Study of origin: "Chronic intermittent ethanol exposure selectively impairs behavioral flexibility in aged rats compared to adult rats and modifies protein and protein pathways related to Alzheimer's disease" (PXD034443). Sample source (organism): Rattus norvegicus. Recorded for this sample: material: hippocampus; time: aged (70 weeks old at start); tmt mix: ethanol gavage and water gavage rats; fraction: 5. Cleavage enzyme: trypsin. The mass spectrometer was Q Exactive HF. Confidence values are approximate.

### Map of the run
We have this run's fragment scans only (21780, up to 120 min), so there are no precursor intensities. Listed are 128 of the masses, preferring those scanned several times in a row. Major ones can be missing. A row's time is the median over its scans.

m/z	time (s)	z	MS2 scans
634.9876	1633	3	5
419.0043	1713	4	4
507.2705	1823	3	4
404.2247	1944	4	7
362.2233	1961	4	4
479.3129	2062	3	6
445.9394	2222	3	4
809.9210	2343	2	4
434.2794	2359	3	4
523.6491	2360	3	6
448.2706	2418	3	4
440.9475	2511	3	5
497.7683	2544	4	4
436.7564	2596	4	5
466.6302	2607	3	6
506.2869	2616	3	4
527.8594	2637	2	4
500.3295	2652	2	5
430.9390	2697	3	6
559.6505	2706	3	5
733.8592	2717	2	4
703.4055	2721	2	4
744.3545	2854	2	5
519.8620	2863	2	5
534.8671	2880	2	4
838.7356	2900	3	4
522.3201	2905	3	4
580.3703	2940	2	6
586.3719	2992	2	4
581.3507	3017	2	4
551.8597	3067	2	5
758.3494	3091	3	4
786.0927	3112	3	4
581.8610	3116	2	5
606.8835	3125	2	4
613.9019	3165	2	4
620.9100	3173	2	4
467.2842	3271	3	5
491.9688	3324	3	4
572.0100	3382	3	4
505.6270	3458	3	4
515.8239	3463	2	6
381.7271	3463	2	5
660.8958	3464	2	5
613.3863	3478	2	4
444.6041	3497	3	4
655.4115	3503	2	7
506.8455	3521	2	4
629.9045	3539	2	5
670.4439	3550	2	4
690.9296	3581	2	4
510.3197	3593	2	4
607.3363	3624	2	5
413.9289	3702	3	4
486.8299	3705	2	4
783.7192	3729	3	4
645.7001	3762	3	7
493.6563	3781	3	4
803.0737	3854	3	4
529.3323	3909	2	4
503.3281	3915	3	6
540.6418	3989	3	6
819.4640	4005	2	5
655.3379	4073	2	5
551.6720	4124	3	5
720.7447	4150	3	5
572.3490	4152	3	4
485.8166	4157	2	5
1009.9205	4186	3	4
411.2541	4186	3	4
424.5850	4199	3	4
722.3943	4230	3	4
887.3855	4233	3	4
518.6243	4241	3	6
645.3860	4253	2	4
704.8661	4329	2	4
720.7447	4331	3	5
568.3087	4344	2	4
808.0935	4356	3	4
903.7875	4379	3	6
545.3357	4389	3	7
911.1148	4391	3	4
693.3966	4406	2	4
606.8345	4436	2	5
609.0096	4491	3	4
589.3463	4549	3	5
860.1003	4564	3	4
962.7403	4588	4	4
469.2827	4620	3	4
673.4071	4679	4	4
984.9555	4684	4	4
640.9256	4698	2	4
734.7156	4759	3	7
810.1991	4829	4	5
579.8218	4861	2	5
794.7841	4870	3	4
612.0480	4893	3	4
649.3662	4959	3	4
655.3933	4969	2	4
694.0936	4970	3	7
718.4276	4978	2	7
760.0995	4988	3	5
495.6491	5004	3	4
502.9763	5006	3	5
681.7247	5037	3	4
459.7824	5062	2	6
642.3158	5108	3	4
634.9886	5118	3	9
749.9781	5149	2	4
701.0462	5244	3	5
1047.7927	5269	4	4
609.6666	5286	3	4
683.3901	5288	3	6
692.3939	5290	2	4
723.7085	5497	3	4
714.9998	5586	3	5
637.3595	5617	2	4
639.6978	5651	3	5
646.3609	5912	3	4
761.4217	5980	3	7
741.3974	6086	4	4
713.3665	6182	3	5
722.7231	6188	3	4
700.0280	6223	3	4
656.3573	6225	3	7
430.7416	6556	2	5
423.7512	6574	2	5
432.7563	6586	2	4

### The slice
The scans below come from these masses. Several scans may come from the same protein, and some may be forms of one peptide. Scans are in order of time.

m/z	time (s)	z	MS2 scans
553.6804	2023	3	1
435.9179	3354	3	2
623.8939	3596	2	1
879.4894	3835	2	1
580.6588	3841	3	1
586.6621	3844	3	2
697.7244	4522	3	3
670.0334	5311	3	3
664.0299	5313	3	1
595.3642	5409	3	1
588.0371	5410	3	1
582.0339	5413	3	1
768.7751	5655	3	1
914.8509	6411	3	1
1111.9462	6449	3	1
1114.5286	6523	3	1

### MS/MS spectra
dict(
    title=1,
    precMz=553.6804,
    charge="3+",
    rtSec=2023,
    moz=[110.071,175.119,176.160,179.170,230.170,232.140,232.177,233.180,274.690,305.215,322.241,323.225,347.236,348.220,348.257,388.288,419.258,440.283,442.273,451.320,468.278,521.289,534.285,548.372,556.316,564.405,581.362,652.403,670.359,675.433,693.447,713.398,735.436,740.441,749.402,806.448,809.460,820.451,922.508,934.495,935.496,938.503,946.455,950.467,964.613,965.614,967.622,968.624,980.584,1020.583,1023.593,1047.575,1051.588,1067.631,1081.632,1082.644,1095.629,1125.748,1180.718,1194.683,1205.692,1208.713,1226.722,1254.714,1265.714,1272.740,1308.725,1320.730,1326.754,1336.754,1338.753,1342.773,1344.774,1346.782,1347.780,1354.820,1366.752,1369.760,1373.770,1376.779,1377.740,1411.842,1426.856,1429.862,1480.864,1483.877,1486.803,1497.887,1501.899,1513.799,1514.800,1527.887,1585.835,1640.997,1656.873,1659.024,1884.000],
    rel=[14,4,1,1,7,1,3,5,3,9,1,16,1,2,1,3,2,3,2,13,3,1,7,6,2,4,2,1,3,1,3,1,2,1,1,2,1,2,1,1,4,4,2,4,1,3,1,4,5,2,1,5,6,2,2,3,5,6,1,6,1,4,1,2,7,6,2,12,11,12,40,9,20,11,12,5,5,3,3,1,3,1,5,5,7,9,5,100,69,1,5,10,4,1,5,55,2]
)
Best hit: (+304.21)-GGDK(+304.21)ELK(+304.21)
Certainty: probable, 90%
Source protein: Isoform 7 of SH3 and multiple ankyrin repeat domains protein 2 (Shank2, Q9QX74-7)
Interpreted peaks: y1 +K(+304.21) at 451.320; y2 +L at 564.405; y3 +E at 693.447; y4 +K(+304.21) at 1125.748; b2 +(+304.21)-GG at 419.258; b3 +D at 534.285; b5 +K(+304.21)E at 1095.629; b6 +L at 1208.713; y3-H2O at 675.433; a5 at 1067.631; a6 at 1180.718; precursor at 1659.024; whole tag at 305.215

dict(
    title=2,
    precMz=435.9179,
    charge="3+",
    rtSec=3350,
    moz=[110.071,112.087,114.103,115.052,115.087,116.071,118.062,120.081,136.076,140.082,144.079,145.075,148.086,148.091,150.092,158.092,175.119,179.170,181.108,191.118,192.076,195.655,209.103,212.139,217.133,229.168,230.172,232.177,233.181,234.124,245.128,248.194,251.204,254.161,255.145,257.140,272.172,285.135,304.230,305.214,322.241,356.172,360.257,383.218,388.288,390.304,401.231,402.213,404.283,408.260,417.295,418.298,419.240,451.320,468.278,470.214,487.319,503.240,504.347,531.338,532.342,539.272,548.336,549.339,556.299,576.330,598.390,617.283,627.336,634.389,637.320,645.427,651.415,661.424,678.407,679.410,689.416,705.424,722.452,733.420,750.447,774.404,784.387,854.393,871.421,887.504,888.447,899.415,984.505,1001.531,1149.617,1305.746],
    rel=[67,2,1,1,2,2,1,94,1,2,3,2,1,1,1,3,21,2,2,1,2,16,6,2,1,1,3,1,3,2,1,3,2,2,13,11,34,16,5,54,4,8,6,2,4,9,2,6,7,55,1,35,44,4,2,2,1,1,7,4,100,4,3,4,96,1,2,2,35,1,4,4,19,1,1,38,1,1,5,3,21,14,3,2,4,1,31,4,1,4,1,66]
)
Best hit: (+304.21)-INFAHFPR
Certainty: secure, 99%
Source protein: Leucine-rich repeat transmembrane neuronal protein 4 (Lrrtm4, B4F7C5)
Interpreted peaks: y1 +R at 175.119; y2 +P at 272.172; y3 +F at 419.240; y4 +H at 556.299; y5 +A at 627.336; y6 +F at 774.404; y7 +N at 888.447; b1 +(+304.21)-I at 418.298; b2 +N at 532.342; b3 +F at 679.410; b4 +A at 750.447; b5 +H at 887.504; y1-NH3 at 158.092; y2-H2O at 254.161; y2-NH3 at 255.145; y3-H2O at 401.231; y3-NH3 at 402.213; y4-NH3 at 539.272; y7-NH3 at 871.421; b4-NH3 at 733.420; a1 at 390.304; a2 at 504.347; a3 at 651.415; a4 at 722.452; precursor at 1305.746; internal-AH-CO at 181.108; internal-AH at 209.103; internal-FP-CO at 217.133; internal-FP at 245.128; internal-HF-CO at 257.140; internal-HF at 285.135; internal-FAH at 356.172; internal-NFAH at 470.214; internal-FAHF at 503.240; immonium H at 110.071; immonium R-NH3 at 112.087; immonium F at 120.081; whole tag at 305.214

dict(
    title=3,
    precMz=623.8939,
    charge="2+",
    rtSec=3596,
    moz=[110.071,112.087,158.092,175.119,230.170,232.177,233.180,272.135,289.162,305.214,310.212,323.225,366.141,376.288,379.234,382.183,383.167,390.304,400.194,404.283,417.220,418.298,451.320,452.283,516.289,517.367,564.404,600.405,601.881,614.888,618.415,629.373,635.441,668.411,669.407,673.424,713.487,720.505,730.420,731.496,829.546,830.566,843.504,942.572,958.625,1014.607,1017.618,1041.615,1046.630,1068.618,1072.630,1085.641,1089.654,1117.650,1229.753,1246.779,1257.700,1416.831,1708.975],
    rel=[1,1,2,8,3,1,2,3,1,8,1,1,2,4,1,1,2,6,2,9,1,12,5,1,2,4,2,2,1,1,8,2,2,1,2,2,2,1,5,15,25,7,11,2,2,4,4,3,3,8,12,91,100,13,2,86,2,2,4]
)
Best hit: (+304.21)-VITLVQNR
Certainty: secure, 99%
Source protein: Dolichyl-phosphate beta-glucosyltransferase (Alg5, A6JVD5)
Interpreted peaks: y1 +R at 175.119; y2 +N at 289.162; y3 +Q at 417.220; y4 +V at 516.289; y5 +L at 629.373; y6 +T at 730.420; y7 +I at 843.504; b1 +(+304.21)-V at 404.283; b2 +I at 517.367; b3 +T at 618.415; b4 +L at 731.496; b5 +V at 830.566; b6 +Q at 958.625; y1-NH3 at 158.092; y2-NH3 at 272.135; y3-NH3 at 400.194; b3-H2O at 600.405; b4-H2O at 713.487; a1 at 376.288; precursor-H2O 2+ at 614.888; precursor at 1246.779; immonium R-NH3 at 112.087; whole tag at 305.214

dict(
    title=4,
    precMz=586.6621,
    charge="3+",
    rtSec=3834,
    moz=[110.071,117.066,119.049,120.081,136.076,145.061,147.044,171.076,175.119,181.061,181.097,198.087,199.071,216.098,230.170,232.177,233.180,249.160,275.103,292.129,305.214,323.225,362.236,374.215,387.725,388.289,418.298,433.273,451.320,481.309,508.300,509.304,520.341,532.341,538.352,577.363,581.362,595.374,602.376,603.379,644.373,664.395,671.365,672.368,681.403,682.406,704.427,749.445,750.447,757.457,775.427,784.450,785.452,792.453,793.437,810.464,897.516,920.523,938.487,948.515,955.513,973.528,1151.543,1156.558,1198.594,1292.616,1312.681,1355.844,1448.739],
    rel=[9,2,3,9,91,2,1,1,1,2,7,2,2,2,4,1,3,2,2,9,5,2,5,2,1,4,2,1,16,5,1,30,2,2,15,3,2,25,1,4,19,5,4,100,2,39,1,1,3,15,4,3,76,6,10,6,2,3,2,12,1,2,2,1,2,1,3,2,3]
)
Best hit: (+304.21)-GFYIYQSGSK(+304.21)
Certainty: secure, 99%
Source protein: Trifunctional enzyme subunit alpha, mitochondrial (Hadha, Q64428)
Interpreted peaks: y1 +K(+304.21) at 451.320; y2 +S at 538.352; y3 +G at 595.374; y4 +S at 682.406; y5 +Q at 810.464; y6 +Y at 973.528; b1 +(+304.21)-G at 362.236; b2 +F at 509.304; b3 +Y at 672.368; b4 +I at 785.452; b5 +Y at 948.515; y2-H2O at 520.341; y3-H2O at 577.363; y4-H2O at 664.395; y5-H2O at 792.453; y5-NH3 at 793.437; y6-H2O at 955.513; a2 at 481.309; a3 at 644.373; a4 at 757.457; a5 at 920.523; internal-SG-CO at 117.066; internal-SG at 145.061; internal-QS-H2O at 198.087; internal-QS at 216.098; internal-YQ at 292.129; immonium F at 120.081; immonium Y at 136.076; whole tag at 305.214

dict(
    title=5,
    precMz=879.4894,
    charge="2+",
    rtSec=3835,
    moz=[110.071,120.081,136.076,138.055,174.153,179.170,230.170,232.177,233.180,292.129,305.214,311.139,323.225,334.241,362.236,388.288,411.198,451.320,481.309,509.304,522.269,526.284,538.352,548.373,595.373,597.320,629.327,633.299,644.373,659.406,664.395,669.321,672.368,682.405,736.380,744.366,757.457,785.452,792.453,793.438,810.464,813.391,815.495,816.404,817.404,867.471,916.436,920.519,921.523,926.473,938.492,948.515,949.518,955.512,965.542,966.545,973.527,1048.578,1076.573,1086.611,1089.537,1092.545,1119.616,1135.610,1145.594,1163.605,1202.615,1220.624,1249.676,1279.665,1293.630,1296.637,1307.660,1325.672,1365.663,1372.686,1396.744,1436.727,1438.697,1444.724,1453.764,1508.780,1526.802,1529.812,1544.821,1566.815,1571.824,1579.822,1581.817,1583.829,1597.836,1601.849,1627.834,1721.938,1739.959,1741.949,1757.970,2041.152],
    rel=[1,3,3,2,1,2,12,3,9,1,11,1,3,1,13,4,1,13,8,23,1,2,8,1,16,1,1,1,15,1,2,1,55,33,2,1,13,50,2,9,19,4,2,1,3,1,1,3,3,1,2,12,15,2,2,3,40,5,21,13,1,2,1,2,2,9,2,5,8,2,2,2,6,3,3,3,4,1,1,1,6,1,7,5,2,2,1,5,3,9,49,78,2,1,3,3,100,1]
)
The same neutral mass as scan 4, in a different charge state and at about the same time. Shared peaks include that scan's b4, b5, y1, y2, y3, y4, y5 and y6.
Best hit: (+304.21)-GFYIYQSGSK(+304.21)
Certainty: secure, 99%
Source protein: Trifunctional enzyme subunit alpha, mitochondrial (Hadha, Q64428)
Interpreted peaks: y1 +K(+304.21) at 451.320; y2 +S at 538.352; y3 +G at 595.373; y4 +S at 682.405; y5 +Q at 810.464; y6 +Y at 973.527; y7 +I at 1086.611; y8 +Y at 1249.676; y9 +F at 1396.744; b1 +(+304.21)-G at 362.236; b2 +F at 509.304; b3 +Y at 672.368; b4 +I at 785.452; b5 +Y at 948.515; b6 +Q at 1076.573; b7 +S at 1163.605; b8 +G at 1220.624; b9 +S at 1307.660; y4-H2O at 664.395; y5-H2O at 792.453; y5-NH3 at 793.438; y6-H2O at 955.512; b7-H2O at 1145.594; b8-H2O at 1202.615; a1 at 334.241; a2 at 481.309; a3 at 644.373; a4 at 757.457; a5 at 920.519; a6 at 1048.578; a7 at 1135.610; a9 at 1279.665; precursor at 1757.970; internal-YQ at 292.129; internal-FY at 311.139; immonium F at 120.081; immonium Y at 136.076; whole tag at 305.214; a5 isotope at 921.523

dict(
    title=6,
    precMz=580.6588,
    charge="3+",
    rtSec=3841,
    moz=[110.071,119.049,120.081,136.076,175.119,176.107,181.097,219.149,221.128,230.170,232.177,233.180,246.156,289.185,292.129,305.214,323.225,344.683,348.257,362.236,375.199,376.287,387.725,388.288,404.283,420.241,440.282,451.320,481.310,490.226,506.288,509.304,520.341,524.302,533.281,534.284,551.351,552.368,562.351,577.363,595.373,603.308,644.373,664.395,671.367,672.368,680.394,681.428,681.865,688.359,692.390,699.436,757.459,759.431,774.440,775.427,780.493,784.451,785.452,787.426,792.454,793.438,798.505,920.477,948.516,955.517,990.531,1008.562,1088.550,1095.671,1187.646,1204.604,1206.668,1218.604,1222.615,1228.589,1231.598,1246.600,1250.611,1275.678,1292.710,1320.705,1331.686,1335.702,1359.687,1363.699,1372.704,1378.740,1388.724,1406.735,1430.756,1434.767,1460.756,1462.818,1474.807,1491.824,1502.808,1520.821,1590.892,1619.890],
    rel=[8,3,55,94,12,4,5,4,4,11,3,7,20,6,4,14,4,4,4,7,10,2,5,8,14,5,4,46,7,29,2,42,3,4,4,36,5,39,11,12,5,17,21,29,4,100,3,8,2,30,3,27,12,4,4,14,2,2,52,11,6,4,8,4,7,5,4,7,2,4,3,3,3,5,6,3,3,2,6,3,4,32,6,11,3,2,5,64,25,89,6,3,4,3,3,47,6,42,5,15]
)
Against scan 5, the neutral mass is about 18.01 Da lighter. Recurring here: scan 5's b1, b2, b3, b4, b5, y1 and y3. Moved by the same mass: that scan's y4 to 664.395, y5 to 792.454, y6 to 955.517, y9 to 1378.740.
Best hit: (+304.21)-GFYIYQS(-18.01)GSK(+304.21)
Certainty: uncertain, 60%
Close rivals: (+304.21)-GFYIYQSGS(-18.01)K(+304.21) (outside chance, 30%)
Same sequence; the site is what is uncertain.
Source protein: Trifunctional enzyme subunit alpha, mitochondrial (Hadha, Q64428)
Interpreted peaks, assuming the first: y1 +K(+304.21) at 451.320; y3 +GS at 595.373; y4 +S(-18.01) at 664.395; y5 +Q at 792.454; y6 +Y at 955.517; y9 +FYI at 1378.740; b1 +(+304.21)-G at 362.236; b2 +F at 509.304; b3 +Y at 672.368; b4 +I at 785.452; b5 +Y at 948.516; y2-H2O at 520.341; y3-H2O at 577.363; y3-H2O 2+ at 289.185; y5-H2O at 774.440; y5-NH3 at 775.427; y5-H2O 2+ at 387.725; a2 at 481.310; a3 at 644.373; a4 at 757.459; internal-YQ at 292.129; immonium F at 120.081; immonium Y at 136.076; whole tag at 305.214

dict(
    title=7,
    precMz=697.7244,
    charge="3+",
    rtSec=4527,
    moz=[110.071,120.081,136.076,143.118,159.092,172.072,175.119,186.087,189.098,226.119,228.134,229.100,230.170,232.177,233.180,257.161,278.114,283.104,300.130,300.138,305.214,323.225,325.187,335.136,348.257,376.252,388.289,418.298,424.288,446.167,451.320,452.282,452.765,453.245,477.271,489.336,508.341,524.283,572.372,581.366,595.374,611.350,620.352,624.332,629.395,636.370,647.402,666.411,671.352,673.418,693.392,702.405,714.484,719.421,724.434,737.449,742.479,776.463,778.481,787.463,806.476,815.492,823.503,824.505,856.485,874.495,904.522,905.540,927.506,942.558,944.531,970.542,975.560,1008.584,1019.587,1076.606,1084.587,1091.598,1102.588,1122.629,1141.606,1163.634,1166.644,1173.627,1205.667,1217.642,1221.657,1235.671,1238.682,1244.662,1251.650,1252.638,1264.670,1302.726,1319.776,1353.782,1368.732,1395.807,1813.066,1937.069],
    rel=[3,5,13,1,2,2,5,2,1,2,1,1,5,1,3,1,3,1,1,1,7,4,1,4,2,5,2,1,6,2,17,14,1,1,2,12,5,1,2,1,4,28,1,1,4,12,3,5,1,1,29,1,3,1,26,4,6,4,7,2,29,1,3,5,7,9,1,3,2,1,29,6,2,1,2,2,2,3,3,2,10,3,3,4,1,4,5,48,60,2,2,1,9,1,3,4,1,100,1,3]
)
Best hit: (+304.21)-ALM(+15.99)GLYNGQVLC(+57.02)K(+304.21)
Certainty: secure, 99%
Source protein: Trifunctional enzyme subunit alpha, mitochondrial (Hadha, Q64428)
Interpreted peaks: y1 +K(+304.21) at 451.320; y2 +C(+57.02) at 611.350; y3 +L at 724.434; y4 +V at 823.503; y6 +GQ at 1008.584; y7 +N at 1122.629; b1 +(+304.21)-A at 376.252; b2 +L at 489.336; b3 +M(+15.99) at 636.370; b4 +G at 693.392; b5 +L at 806.476; b3-CH4SO at 572.372; b4-CH4SO at 629.395; b5-CH4SO at 742.479; b6-CH4SO at 905.540; b7-CH4SO at 1019.587; b8-CH4SO at 1076.606; a1 at 348.257; a5 at 778.481; internal-NGQ at 300.130; internal-YNG at 335.136; immonium Y at 136.076; whole tag at 305.214

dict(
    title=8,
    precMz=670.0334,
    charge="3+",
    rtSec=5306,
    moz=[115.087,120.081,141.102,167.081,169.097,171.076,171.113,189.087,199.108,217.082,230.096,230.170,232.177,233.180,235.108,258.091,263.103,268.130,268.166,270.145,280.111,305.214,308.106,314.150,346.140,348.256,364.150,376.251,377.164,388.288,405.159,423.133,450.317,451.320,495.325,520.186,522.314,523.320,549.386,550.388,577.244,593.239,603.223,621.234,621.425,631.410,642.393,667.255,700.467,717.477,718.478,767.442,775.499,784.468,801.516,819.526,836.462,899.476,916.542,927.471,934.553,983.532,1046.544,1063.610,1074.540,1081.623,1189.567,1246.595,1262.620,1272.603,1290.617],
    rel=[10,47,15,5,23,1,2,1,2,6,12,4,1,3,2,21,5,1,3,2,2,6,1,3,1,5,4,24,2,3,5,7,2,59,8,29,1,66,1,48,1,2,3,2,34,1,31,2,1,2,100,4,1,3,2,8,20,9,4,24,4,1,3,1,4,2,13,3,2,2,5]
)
Best hit: (+304.21)-AFFPC(+57.02)FDTPAVK(+304.21)
Certainty: secure, 99%
Source protein: Aminopeptidase B (Rnpep, O09175)
Interpreted peaks: y1 +K(+304.21) at 451.320; y2 +V at 550.388; y3 +A at 621.425; y4 +P at 718.478; y5 +T at 819.526; y6 +D at 934.553; y7 +F at 1081.623; b1 +(+304.21)-A at 376.251; b2 +F at 523.320; b4 +FP at 767.442; b5 +C(+57.02) at 927.471; b6 +F at 1074.540; b7 +D at 1189.567; b8 +T at 1290.617; y4-H2O at 700.467; y5-H2O at 801.516; y6-H2O at 916.542; y7-H2O at 1063.610; b8-H2O at 1272.603; a1 at 348.256; a2 at 495.325; a3 at 642.393; a5 at 899.476; a6 at 1046.544; a8 at 1262.620; internal-PA-CO at 141.102; internal-PA at 169.097; internal-AV at 171.113; internal-DT-CO at 189.087; internal-TP at 199.108; internal-DT at 217.082; internal-PC(+57.02)-CO at 230.096; internal-FD-CO at 235.108; internal-PC(+57.02) at 258.091; internal-FD at 263.103; internal-PAV at 268.166; internal-TPA at 270.145; internal-C(+57.02)F-CO at 280.111; internal-C(+57.02)F at 308.106; internal-FDT-H2O at 346.140; internal-FDT at 364.150; internal-FPC(+57.02) at 405.159; internal-C(+57.02)FD at 423.133; internal-PC(+57.02)FD at 520.186; internal-PC(+57.02)FDT at 621.234; immonium F at 120.081; whole tag at 305.214

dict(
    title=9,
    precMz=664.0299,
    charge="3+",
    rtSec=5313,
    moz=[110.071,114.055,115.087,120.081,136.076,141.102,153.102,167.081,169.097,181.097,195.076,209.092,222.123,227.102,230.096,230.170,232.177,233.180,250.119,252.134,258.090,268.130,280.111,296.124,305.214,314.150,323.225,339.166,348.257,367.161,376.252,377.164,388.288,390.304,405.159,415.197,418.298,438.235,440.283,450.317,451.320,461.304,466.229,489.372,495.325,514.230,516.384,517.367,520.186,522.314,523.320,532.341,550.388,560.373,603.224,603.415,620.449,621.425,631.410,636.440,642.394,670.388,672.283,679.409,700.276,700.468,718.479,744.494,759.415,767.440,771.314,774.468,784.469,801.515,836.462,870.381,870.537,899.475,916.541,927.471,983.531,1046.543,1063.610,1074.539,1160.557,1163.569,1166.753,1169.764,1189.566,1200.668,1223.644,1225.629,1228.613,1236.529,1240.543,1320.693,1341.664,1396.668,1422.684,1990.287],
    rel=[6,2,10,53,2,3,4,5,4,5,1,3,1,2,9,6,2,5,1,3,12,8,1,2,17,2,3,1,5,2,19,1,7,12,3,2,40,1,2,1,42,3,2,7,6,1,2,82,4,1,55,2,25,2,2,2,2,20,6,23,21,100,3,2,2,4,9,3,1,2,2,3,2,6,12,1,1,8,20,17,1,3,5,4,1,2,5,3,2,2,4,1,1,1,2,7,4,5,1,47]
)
Relative to scan 8, this peptide measures about 18.01 Da lighter. The peaks in common include that scan's b4, b5, b6, b7, y1, y2, y3 and y4. Shifted by that mass: scan 8's y5 to 801.515, y6 to 916.541, y7 to 1063.610.
Best hit: (+304.21)-AFFPC(+57.02)FDT(-18.01)PAVK(+304.21)
Certainty: probable, 90%
Source protein: Aminopeptidase B (Rnpep, O09175)
Interpreted peaks: y1 +K(+304.21) at 451.320; y2 +V at 550.388; y3 +A at 621.425; y4 +P at 718.479; y5 +T(-18.01) at 801.515; y6 +D at 916.541; y7 +F at 1063.610; y8 +C(+57.02) at 1223.644; y9 +P at 1320.693; b1 +(+304.21)-A at 376.252; b2 +F at 523.320; b3 +F at 670.388; b4 +P at 767.440; b5 +C(+57.02) at 927.471; b6 +F at 1074.539; b7 +D at 1189.566; y3-H2O at 603.415; y4-H2O at 700.468; b10-H2O at 1422.684; a1 at 348.257; a2 at 495.325; a3 at 642.394; a5 at 899.475; a6 at 1046.543; internal-PA-CO at 141.102; internal-T(-18.01)P-CO at 153.102; internal-PA at 169.097; internal-T(-18.01)P at 181.097; internal-PC(+57.02)-CO at 230.096; internal-T(-18.01)PA at 252.134; internal-PC(+57.02) at 258.090; internal-DT(-18.01)P at 296.124; internal-DT(-18.01)PA at 367.161; internal-FPC(+57.02) at 405.159; internal-PC(+57.02)FD at 520.186; internal-PC(+57.02)FDT(-18.01) at 603.224; internal-PC(+57.02)FDT(-18.01)P at 700.276; immonium F at 120.081; whole tag at 305.214

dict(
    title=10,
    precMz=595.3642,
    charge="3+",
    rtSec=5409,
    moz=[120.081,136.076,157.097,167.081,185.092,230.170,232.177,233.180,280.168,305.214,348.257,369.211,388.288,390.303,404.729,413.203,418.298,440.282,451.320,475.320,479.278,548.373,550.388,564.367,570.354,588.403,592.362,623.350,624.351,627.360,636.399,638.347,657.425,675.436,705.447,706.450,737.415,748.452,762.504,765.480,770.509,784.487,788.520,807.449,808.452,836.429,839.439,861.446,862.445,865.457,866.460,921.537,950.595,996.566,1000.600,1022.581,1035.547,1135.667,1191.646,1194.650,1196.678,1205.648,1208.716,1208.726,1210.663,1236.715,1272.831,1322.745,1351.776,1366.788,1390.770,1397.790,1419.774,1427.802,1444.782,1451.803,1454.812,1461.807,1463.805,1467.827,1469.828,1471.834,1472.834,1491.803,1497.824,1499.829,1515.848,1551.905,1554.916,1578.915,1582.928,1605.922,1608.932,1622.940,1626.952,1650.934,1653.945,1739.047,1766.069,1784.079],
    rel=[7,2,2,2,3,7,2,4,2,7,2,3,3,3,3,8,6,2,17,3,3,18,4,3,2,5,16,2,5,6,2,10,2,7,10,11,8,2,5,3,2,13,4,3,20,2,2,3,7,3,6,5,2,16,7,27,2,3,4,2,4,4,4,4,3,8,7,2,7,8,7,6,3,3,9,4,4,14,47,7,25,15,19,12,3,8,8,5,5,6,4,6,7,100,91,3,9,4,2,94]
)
Best hit: (+304.21)-LGLSIPDLTPK(+304.21) + a sodium ion in place of a proton (+21.982 Da) (site open)
Certainty: uncertain, 40%
Close rivals: another sequence or form (uncertain, 60%)
Source protein: RGD1563224 protein (Tmem65, A1L1L9), if the peptide is right
Interpreted peaks: y1 +K(+304.21) at 451.320; y2 +P at 548.373; y4 +LT at 762.504; y6 +PD(+21.98) at 996.566; y8 +SI at 1196.678; y10 +GL at 1366.788; b1 +(+304.21)-L at 418.298; b2 +G at 475.320; b3 +L at 588.403; b4 +S at 675.436; b5 +I at 788.520; b7 +PD(+21.98) at 1022.581; b8 +L at 1135.667; b9 +T at 1236.715; b4-H2O at 657.425; b5-H2O at 770.509; a1 at 390.303; a9 at 1208.716; precursor at 1784.079; whole tag at 305.214

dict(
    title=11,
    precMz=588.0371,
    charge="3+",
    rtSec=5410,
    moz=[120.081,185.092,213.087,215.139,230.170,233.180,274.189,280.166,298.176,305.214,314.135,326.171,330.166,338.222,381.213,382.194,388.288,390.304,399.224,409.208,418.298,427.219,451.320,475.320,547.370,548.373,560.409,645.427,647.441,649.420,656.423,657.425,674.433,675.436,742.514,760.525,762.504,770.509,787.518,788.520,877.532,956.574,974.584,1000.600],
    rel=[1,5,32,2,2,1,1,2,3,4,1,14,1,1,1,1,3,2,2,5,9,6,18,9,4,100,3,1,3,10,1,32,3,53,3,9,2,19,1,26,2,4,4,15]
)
Best hit: (+304.21)-LGLSIPDLTPK(+304.21)
Certainty: secure, 99%
Source protein: RGD1563224 protein (Tmem65, A1L1L9)
Interpreted peaks: y1 +K(+304.21) at 451.320; y2 +P at 548.373; y3 +T at 649.420; y4 +L at 762.504; y5 +D at 877.532; y6 +P at 974.584; b1 +(+304.21)-L at 418.298; b2 +G at 475.320; b4 +LS at 675.436; b5 +I at 788.520; b7 +PD at 1000.600; y6-H2O at 956.574; b4-H2O at 657.425; b5-H2O at 770.509; a1 at 390.304; a3 at 560.409; a4 at 647.441; a5 at 760.525; internal-PD-CO at 185.092; internal-PD at 213.087; internal-LT at 215.139; internal-SIP-H2O at 280.166; internal-SIP at 298.176; internal-IPD at 326.171; internal-DLT at 330.166; internal-PDLT at 427.219; whole tag at 305.214

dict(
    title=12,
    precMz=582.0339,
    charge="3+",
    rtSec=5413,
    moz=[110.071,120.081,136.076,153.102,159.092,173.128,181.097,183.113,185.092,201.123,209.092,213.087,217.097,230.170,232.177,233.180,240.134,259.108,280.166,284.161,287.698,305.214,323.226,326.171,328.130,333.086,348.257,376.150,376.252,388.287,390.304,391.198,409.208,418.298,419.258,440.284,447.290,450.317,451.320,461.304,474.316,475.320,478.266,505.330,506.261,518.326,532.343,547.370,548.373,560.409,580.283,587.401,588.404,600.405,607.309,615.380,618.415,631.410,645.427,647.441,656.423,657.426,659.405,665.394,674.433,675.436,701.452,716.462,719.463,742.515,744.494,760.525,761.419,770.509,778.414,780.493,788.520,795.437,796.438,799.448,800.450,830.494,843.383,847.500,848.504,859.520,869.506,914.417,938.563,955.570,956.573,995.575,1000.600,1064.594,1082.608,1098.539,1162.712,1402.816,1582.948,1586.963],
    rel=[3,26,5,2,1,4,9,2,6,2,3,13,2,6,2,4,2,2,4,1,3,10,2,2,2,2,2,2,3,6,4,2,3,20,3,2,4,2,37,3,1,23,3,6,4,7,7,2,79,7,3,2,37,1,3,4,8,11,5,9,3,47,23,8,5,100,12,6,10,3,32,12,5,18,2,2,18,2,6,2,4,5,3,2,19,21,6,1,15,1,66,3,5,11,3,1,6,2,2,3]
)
Compared with scan 11, the neutral mass is about 18.01 Da lighter. Shared peaks include scan 11's b1, b2, b4, b5, b7, y1 and y2. Moved by the same mass: that scan's y3 to 631.410, y4 to 744.494, y5 to 859.520, y6 to 956.573.
Best hit: (+304.21)-LGLSIPDLT(-18.01)PK(+304.21)
Certainty: probable, 90%
Source protein: RGD1563224 protein (Tmem65, A1L1L9)
Interpreted peaks: y1 +K(+304.21) at 451.320; y2 +P at 548.373; y3 +T(-18.01) at 631.410; y4 +L at 744.494; y5 +D at 859.520; y6 +P at 956.573; b1 +(+304.21)-L at 418.298; b2 +G at 475.320; b3 +L at 588.404; b4 +S at 675.436; b5 +I at 788.520; b7 +PD at 1000.600; y6-H2O at 938.563; b4-H2O at 657.426; b5-H2O at 770.509; a1 at 390.304; a3 at 560.409; a4 at 647.441; a5 at 760.525; internal-T(-18.01)P-CO at 153.102; internal-LS-CO at 173.128; internal-T(-18.01)P at 181.097; internal-LS-H2O at 183.113; internal-PD-CO at 185.092; internal-LS at 201.123; internal-PD at 213.087; internal-IPD at 326.171; internal-PDLT(-18.01) at 409.208; internal-PDLT(-18.01)P at 506.261; whole tag at 305.214

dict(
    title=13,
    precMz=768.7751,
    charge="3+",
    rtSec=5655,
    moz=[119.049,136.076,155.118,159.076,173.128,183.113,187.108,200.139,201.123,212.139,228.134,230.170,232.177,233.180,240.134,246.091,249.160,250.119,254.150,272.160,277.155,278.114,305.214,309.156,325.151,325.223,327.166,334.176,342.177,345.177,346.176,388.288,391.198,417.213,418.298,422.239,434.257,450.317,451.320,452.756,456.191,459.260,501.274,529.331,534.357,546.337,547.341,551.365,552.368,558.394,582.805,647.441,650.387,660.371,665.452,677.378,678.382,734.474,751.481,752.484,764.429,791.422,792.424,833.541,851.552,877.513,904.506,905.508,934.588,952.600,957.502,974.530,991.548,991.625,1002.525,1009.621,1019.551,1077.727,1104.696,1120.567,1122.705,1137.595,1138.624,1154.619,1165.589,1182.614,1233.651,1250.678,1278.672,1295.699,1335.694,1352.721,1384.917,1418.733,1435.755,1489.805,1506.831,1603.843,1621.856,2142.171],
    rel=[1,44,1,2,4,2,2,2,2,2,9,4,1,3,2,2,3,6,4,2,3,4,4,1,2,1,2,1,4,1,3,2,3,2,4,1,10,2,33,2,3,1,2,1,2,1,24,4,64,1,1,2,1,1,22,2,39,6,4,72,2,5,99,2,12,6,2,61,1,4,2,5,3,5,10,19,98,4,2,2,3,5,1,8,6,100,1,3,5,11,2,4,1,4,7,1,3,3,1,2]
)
Best hit: (+304.21)-ELMNLNYLGTVSLTK(+304.21)
Certainty: secure, 99%
Source protein: Dehydrogenase/reductase 7 (Dhrs7, D4A0T8)
Interpreted peaks: y1 +K(+304.21) at 451.320; y2 +T at 552.368; y3 +L at 665.452; y4 +S at 752.484; y5 +V at 851.552; y6 +T at 952.600; y7 +G at 1009.621; y8 +L at 1122.705; b1 +(+304.21)-E at 434.257; b2 +L at 547.341; b3 +M at 678.382; b4 +N at 792.424; b5 +L at 905.508; b6 +N at 1019.551; b7 +Y at 1182.614; b8 +L at 1295.699; b9 +G at 1352.721; y2-H2O at 534.357; y3-H2O at 647.441; y4-H2O at 734.474; y5-H2O at 833.541; y6-H2O at 934.588; y8-H2O at 1104.696; b2-H2O at 529.331; b3-H2O at 660.371; b6-NH3 at 1002.525; b7-NH3 at 1165.589; b8-NH3 at 1278.672; b9-NH3 at 1335.694; b10-H2O at 1435.755; b12-H2O at 1621.856; a3 at 650.387; a4 at 764.429; a5 at 877.513; a7 at 1154.619; internal-GT at 159.076; internal-TV-CO at 173.128; internal-TV-H2O at 183.113; internal-VS at 187.108; internal-NL-CO at 200.139; internal-TV at 201.123; internal-NL at 228.134; internal-MN at 246.091; internal-YL-CO at 249.160; internal-NY-CO at 250.119; internal-LGT-H2O at 254.150; internal-LGT at 272.160; internal-YL at 277.155; internal-NY at 278.114; internal-YLG at 334.176; internal-NLN at 342.177; internal-GTVS at 345.177; internal-LNY at 391.198; immonium Y at 136.076; whole tag at 305.214

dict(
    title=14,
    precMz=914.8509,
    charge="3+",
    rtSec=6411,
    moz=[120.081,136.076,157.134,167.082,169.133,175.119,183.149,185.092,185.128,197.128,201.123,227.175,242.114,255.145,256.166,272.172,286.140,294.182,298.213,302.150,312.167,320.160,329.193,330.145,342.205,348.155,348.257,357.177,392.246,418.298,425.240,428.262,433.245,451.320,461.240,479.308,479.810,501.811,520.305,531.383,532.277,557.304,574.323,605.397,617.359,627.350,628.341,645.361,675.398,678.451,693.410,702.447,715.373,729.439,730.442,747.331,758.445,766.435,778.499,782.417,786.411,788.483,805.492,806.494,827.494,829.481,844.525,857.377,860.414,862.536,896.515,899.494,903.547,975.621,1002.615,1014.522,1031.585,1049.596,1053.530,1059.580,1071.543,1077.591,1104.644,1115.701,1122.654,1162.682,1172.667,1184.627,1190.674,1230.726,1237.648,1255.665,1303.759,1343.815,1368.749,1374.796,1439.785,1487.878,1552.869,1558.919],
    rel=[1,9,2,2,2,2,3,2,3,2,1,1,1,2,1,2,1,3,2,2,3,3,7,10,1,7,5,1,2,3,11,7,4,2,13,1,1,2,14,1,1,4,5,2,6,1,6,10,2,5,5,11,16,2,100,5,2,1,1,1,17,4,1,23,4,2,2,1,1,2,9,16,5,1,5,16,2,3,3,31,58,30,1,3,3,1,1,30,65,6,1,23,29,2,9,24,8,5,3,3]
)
Best hit: (+304.21)-SQPIPSYLIALAIGDLASAEVGPR
Certainty: secure, 99%
Source protein: Aminopeptidase B (Rnpep, O09175)
Interpreted peaks: y1 +R at 175.119; y2 +P at 272.172; y3 +G at 329.193; y4 +V at 428.262; y5 +E at 557.304; y6 +A at 628.341; y7 +S at 715.373; y8 +A at 786.411; y9 +L at 899.494; y10 +D at 1014.522; y11 +G at 1071.543; y12 +I at 1184.627; y13 +A at 1255.665; y14 +L at 1368.749; y15 +A at 1439.785; y16 +I at 1552.869; b1 +(+304.21)-S at 392.246; b2 +Q at 520.305; b3 +P at 617.359; b4 +I at 730.442; b5 +P at 827.494; b7 +SY at 1077.591; b8 +L at 1190.674; b9 +I at 1303.759; b10 +A at 1374.796; b11 +L at 1487.878; b12 +A at 1558.919; y2-NH3 at 255.145; y3-NH3 at 312.167; y11-H2O at 1053.530; y13-H2O at 1237.648; b6-H2O at 896.515; b7-H2O at 1059.580; b8-H2O at 1172.667; a4 at 702.447; a7 at 1049.596; a8 at 1162.682; internal-IA-CO at 157.134; internal-PS-H2O at 167.082; internal-PS at 185.092; internal-IA at 185.128; internal-LI at 227.175; internal-ALA at 256.166; internal-IGD at 286.140; internal-LIA at 298.213; internal-PSY-H2O at 330.145; internal-PSY at 348.155; internal-AIGD at 357.177; internal-IPSY at 461.240; internal-PSYLI at 574.323; internal-PSYLIA at 645.361; immonium Y at 136.076

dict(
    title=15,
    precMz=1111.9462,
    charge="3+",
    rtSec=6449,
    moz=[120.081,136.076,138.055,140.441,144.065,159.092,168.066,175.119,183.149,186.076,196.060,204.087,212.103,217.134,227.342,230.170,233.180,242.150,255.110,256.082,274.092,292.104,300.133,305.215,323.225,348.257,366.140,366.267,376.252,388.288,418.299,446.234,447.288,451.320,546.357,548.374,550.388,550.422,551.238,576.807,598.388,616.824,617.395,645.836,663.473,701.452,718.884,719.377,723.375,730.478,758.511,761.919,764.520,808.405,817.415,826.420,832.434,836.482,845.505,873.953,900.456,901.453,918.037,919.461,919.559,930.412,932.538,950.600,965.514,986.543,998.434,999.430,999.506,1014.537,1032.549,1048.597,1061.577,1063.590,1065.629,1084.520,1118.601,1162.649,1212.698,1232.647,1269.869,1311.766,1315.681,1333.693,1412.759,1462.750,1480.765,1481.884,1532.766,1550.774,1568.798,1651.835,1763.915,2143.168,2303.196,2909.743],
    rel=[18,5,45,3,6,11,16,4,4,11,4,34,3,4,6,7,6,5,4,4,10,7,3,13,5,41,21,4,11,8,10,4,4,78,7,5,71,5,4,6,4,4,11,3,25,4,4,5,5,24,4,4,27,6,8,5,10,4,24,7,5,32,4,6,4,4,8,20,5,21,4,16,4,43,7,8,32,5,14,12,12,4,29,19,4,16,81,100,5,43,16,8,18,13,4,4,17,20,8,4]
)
Best hit: (+304.21)-IQALDSEGNTFSTLAGLVFDWTIVK(+304.21)
Certainty: secure, 99%
Source protein: Nuclear pore membrane glycoprotein 210 (Nup210, P11654)
Interpreted peaks: y1 +K(+304.21) at 451.320; y2 +V at 550.388; y3 +I at 663.473; y4 +T at 764.520; y5 +W at 950.600; y6 +D at 1065.629; y7 +F at 1212.698; y8 +V at 1311.766; b1 +(+304.21)-I at 418.299; b2 +Q at 546.357; b3 +A at 617.395; b4 +L at 730.478; b5 +D at 845.505; b6 +S at 932.538; b7 +E at 1061.577; b8 +G at 1118.601; b9 +N at 1232.647; b10 +T at 1333.693; b11 +F at 1480.765; y6-NH3 at 1048.597; b10-H2O at 1315.681; b11-H2O at 1462.750; b12-NH3 at 1550.774; b14-H2O at 1763.915; internal-LAG at 242.150; immonium F at 120.081; immonium W at 159.092; whole tag at 305.215

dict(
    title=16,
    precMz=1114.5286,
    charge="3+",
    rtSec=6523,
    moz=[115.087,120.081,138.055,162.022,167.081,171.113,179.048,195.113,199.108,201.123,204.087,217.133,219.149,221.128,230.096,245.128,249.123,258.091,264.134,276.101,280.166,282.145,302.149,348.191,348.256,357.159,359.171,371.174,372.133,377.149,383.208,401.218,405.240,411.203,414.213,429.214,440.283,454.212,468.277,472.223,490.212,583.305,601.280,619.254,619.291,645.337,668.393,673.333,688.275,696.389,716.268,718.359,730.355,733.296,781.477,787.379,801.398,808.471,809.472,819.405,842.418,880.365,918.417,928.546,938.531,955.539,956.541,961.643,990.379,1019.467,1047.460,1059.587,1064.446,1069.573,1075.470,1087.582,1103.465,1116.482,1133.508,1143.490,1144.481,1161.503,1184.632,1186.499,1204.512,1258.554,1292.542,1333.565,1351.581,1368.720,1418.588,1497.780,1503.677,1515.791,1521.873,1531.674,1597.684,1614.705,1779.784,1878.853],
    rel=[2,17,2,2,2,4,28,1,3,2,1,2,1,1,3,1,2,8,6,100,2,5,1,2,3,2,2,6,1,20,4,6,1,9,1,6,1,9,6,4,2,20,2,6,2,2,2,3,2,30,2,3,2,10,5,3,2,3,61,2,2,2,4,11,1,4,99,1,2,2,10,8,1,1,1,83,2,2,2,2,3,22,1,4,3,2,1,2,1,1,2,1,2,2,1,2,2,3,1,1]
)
Best hit: (+304.21)-YDLLFMPPSFPFGGMENPC(+57.02)LTFVTPC(+57.02)
Certainty: probable, 90%
Source protein: Aminopeptidase B (Rnpep, O09175)
Interpreted peaks: y1 +C(+57.02) at 179.048; y2 +P at 276.101; y3 +T at 377.149; b1 +(+304.21)-Y at 468.277; b2 +D at 583.305; b3 +L at 696.389; b4 +L at 809.472; b5 +F at 956.541; b6 +M at 1087.582; b7 +P at 1184.632; b9 +PS at 1368.720; b10 +F at 1515.791; y2-H2O at 258.091; y7-H2O at 819.405; b5-H2O at 938.531; b6-H2O at 1069.573; b10-H2O at 1497.780; a1 at 440.283; a3 at 668.393; a4 at 781.477; a5 at 928.546; a6 at 1059.587; internal-TP-CO at 171.113; internal-PP at 195.113; internal-TP at 199.108; internal-VT at 201.123; internal-FP-CO at 217.133; internal-TF-CO at 221.128; internal-FP at 245.128; internal-TF at 249.123; internal-PPS-H2O at 264.134; internal-PPS at 282.145; internal-PFG at 302.149; internal-TFV at 348.191; internal-PFGG at 359.171; internal-PC(+57.02)L at 371.174; internal-NPC(+57.02) at 372.133; internal-PPSF at 429.214; internal-PC(+57.02)LT at 472.223; internal-PFGGM at 490.212; internal-PFGGME at 619.254; internal-PC(+57.02)LTF at 619.291; internal-PPSFPF at 673.333; internal-PC(+57.02)LTFV at 718.359; immonium F at 120.081

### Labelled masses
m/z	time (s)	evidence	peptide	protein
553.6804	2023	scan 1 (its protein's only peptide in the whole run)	(+304.21)-GGDK(+304.21)ELK(+304.21)	Shank2 (rests on one peptide)
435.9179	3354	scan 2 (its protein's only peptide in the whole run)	(+304.21)-INFAHFPR	Lrrtm4 (rests on one peptide)
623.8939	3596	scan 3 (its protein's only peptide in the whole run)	(+304.21)-VITLVQNR	Alg5 (rests on one peptide)
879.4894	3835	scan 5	(+304.21)-GFYIYQSGSK(+304.21)	Hadha
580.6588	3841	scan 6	(+304.21)-GFYIYQS(-18.01)GSK(+304.21) (site uncertain)	Hadha
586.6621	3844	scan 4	(+304.21)-GFYIYQSGSK(+304.21)	Hadha
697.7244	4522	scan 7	(+304.21)-ALM(+15.99)GLYNGQVLC(+57.02)K(+304.21)	Hadha
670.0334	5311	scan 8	(+304.21)-AFFPC(+57.02)FDTPAVK(+304.21)	Rnpep
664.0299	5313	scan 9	(+304.21)-AFFPC(+57.02)FDT(-18.01)PAVK(+304.21)	Rnpep
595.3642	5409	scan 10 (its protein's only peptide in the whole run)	(+304.21)-LGLSIPDLTPK(+304.21) + a sodium ion in place of a proton (+21.982 Da) (site open) (only a guess)	Tmem65, if the peptide is right (rests on one peptide)
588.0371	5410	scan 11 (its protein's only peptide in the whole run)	(+304.21)-LGLSIPDLTPK(+304.21)	Tmem65 (rests on one peptide)
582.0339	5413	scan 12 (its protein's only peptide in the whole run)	(+304.21)-LGLSIPDLT(-18.01)PK(+304.21)	Tmem65 (rests on one peptide)
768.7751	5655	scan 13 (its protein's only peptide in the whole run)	(+304.21)-ELMNLNYLGTVSLTK(+304.21)	Dhrs7 (rests on one peptide)
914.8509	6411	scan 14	(+304.21)-SQPIPSYLIALAIGDLASAEVGPR	Rnpep
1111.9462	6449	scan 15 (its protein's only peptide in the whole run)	(+304.21)-IQALDSEGNTFSTLAGLVFDWTIVK(+304.21)	Nup210 (rests on one peptide)
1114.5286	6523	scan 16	(+304.21)-YDLLFMPPSFPFGGMENPC(+57.02)LTFVTPC(+57.02)	Rnpep

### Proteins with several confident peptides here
- Scans 4, 5, 6 and 7: 2 peptides of Trifunctional enzyme subunit alpha, mitochondrial (Hadha, Q64428). These scans cover residues 338-350 and 635-644 of its 763 residues.
- Scans 8, 9, 14 and 16: 3 peptides of Aminopeptidase B (Rnpep, O09175). These scans cover residues 177-188, 223-246 and 286-311 of its 650 residues.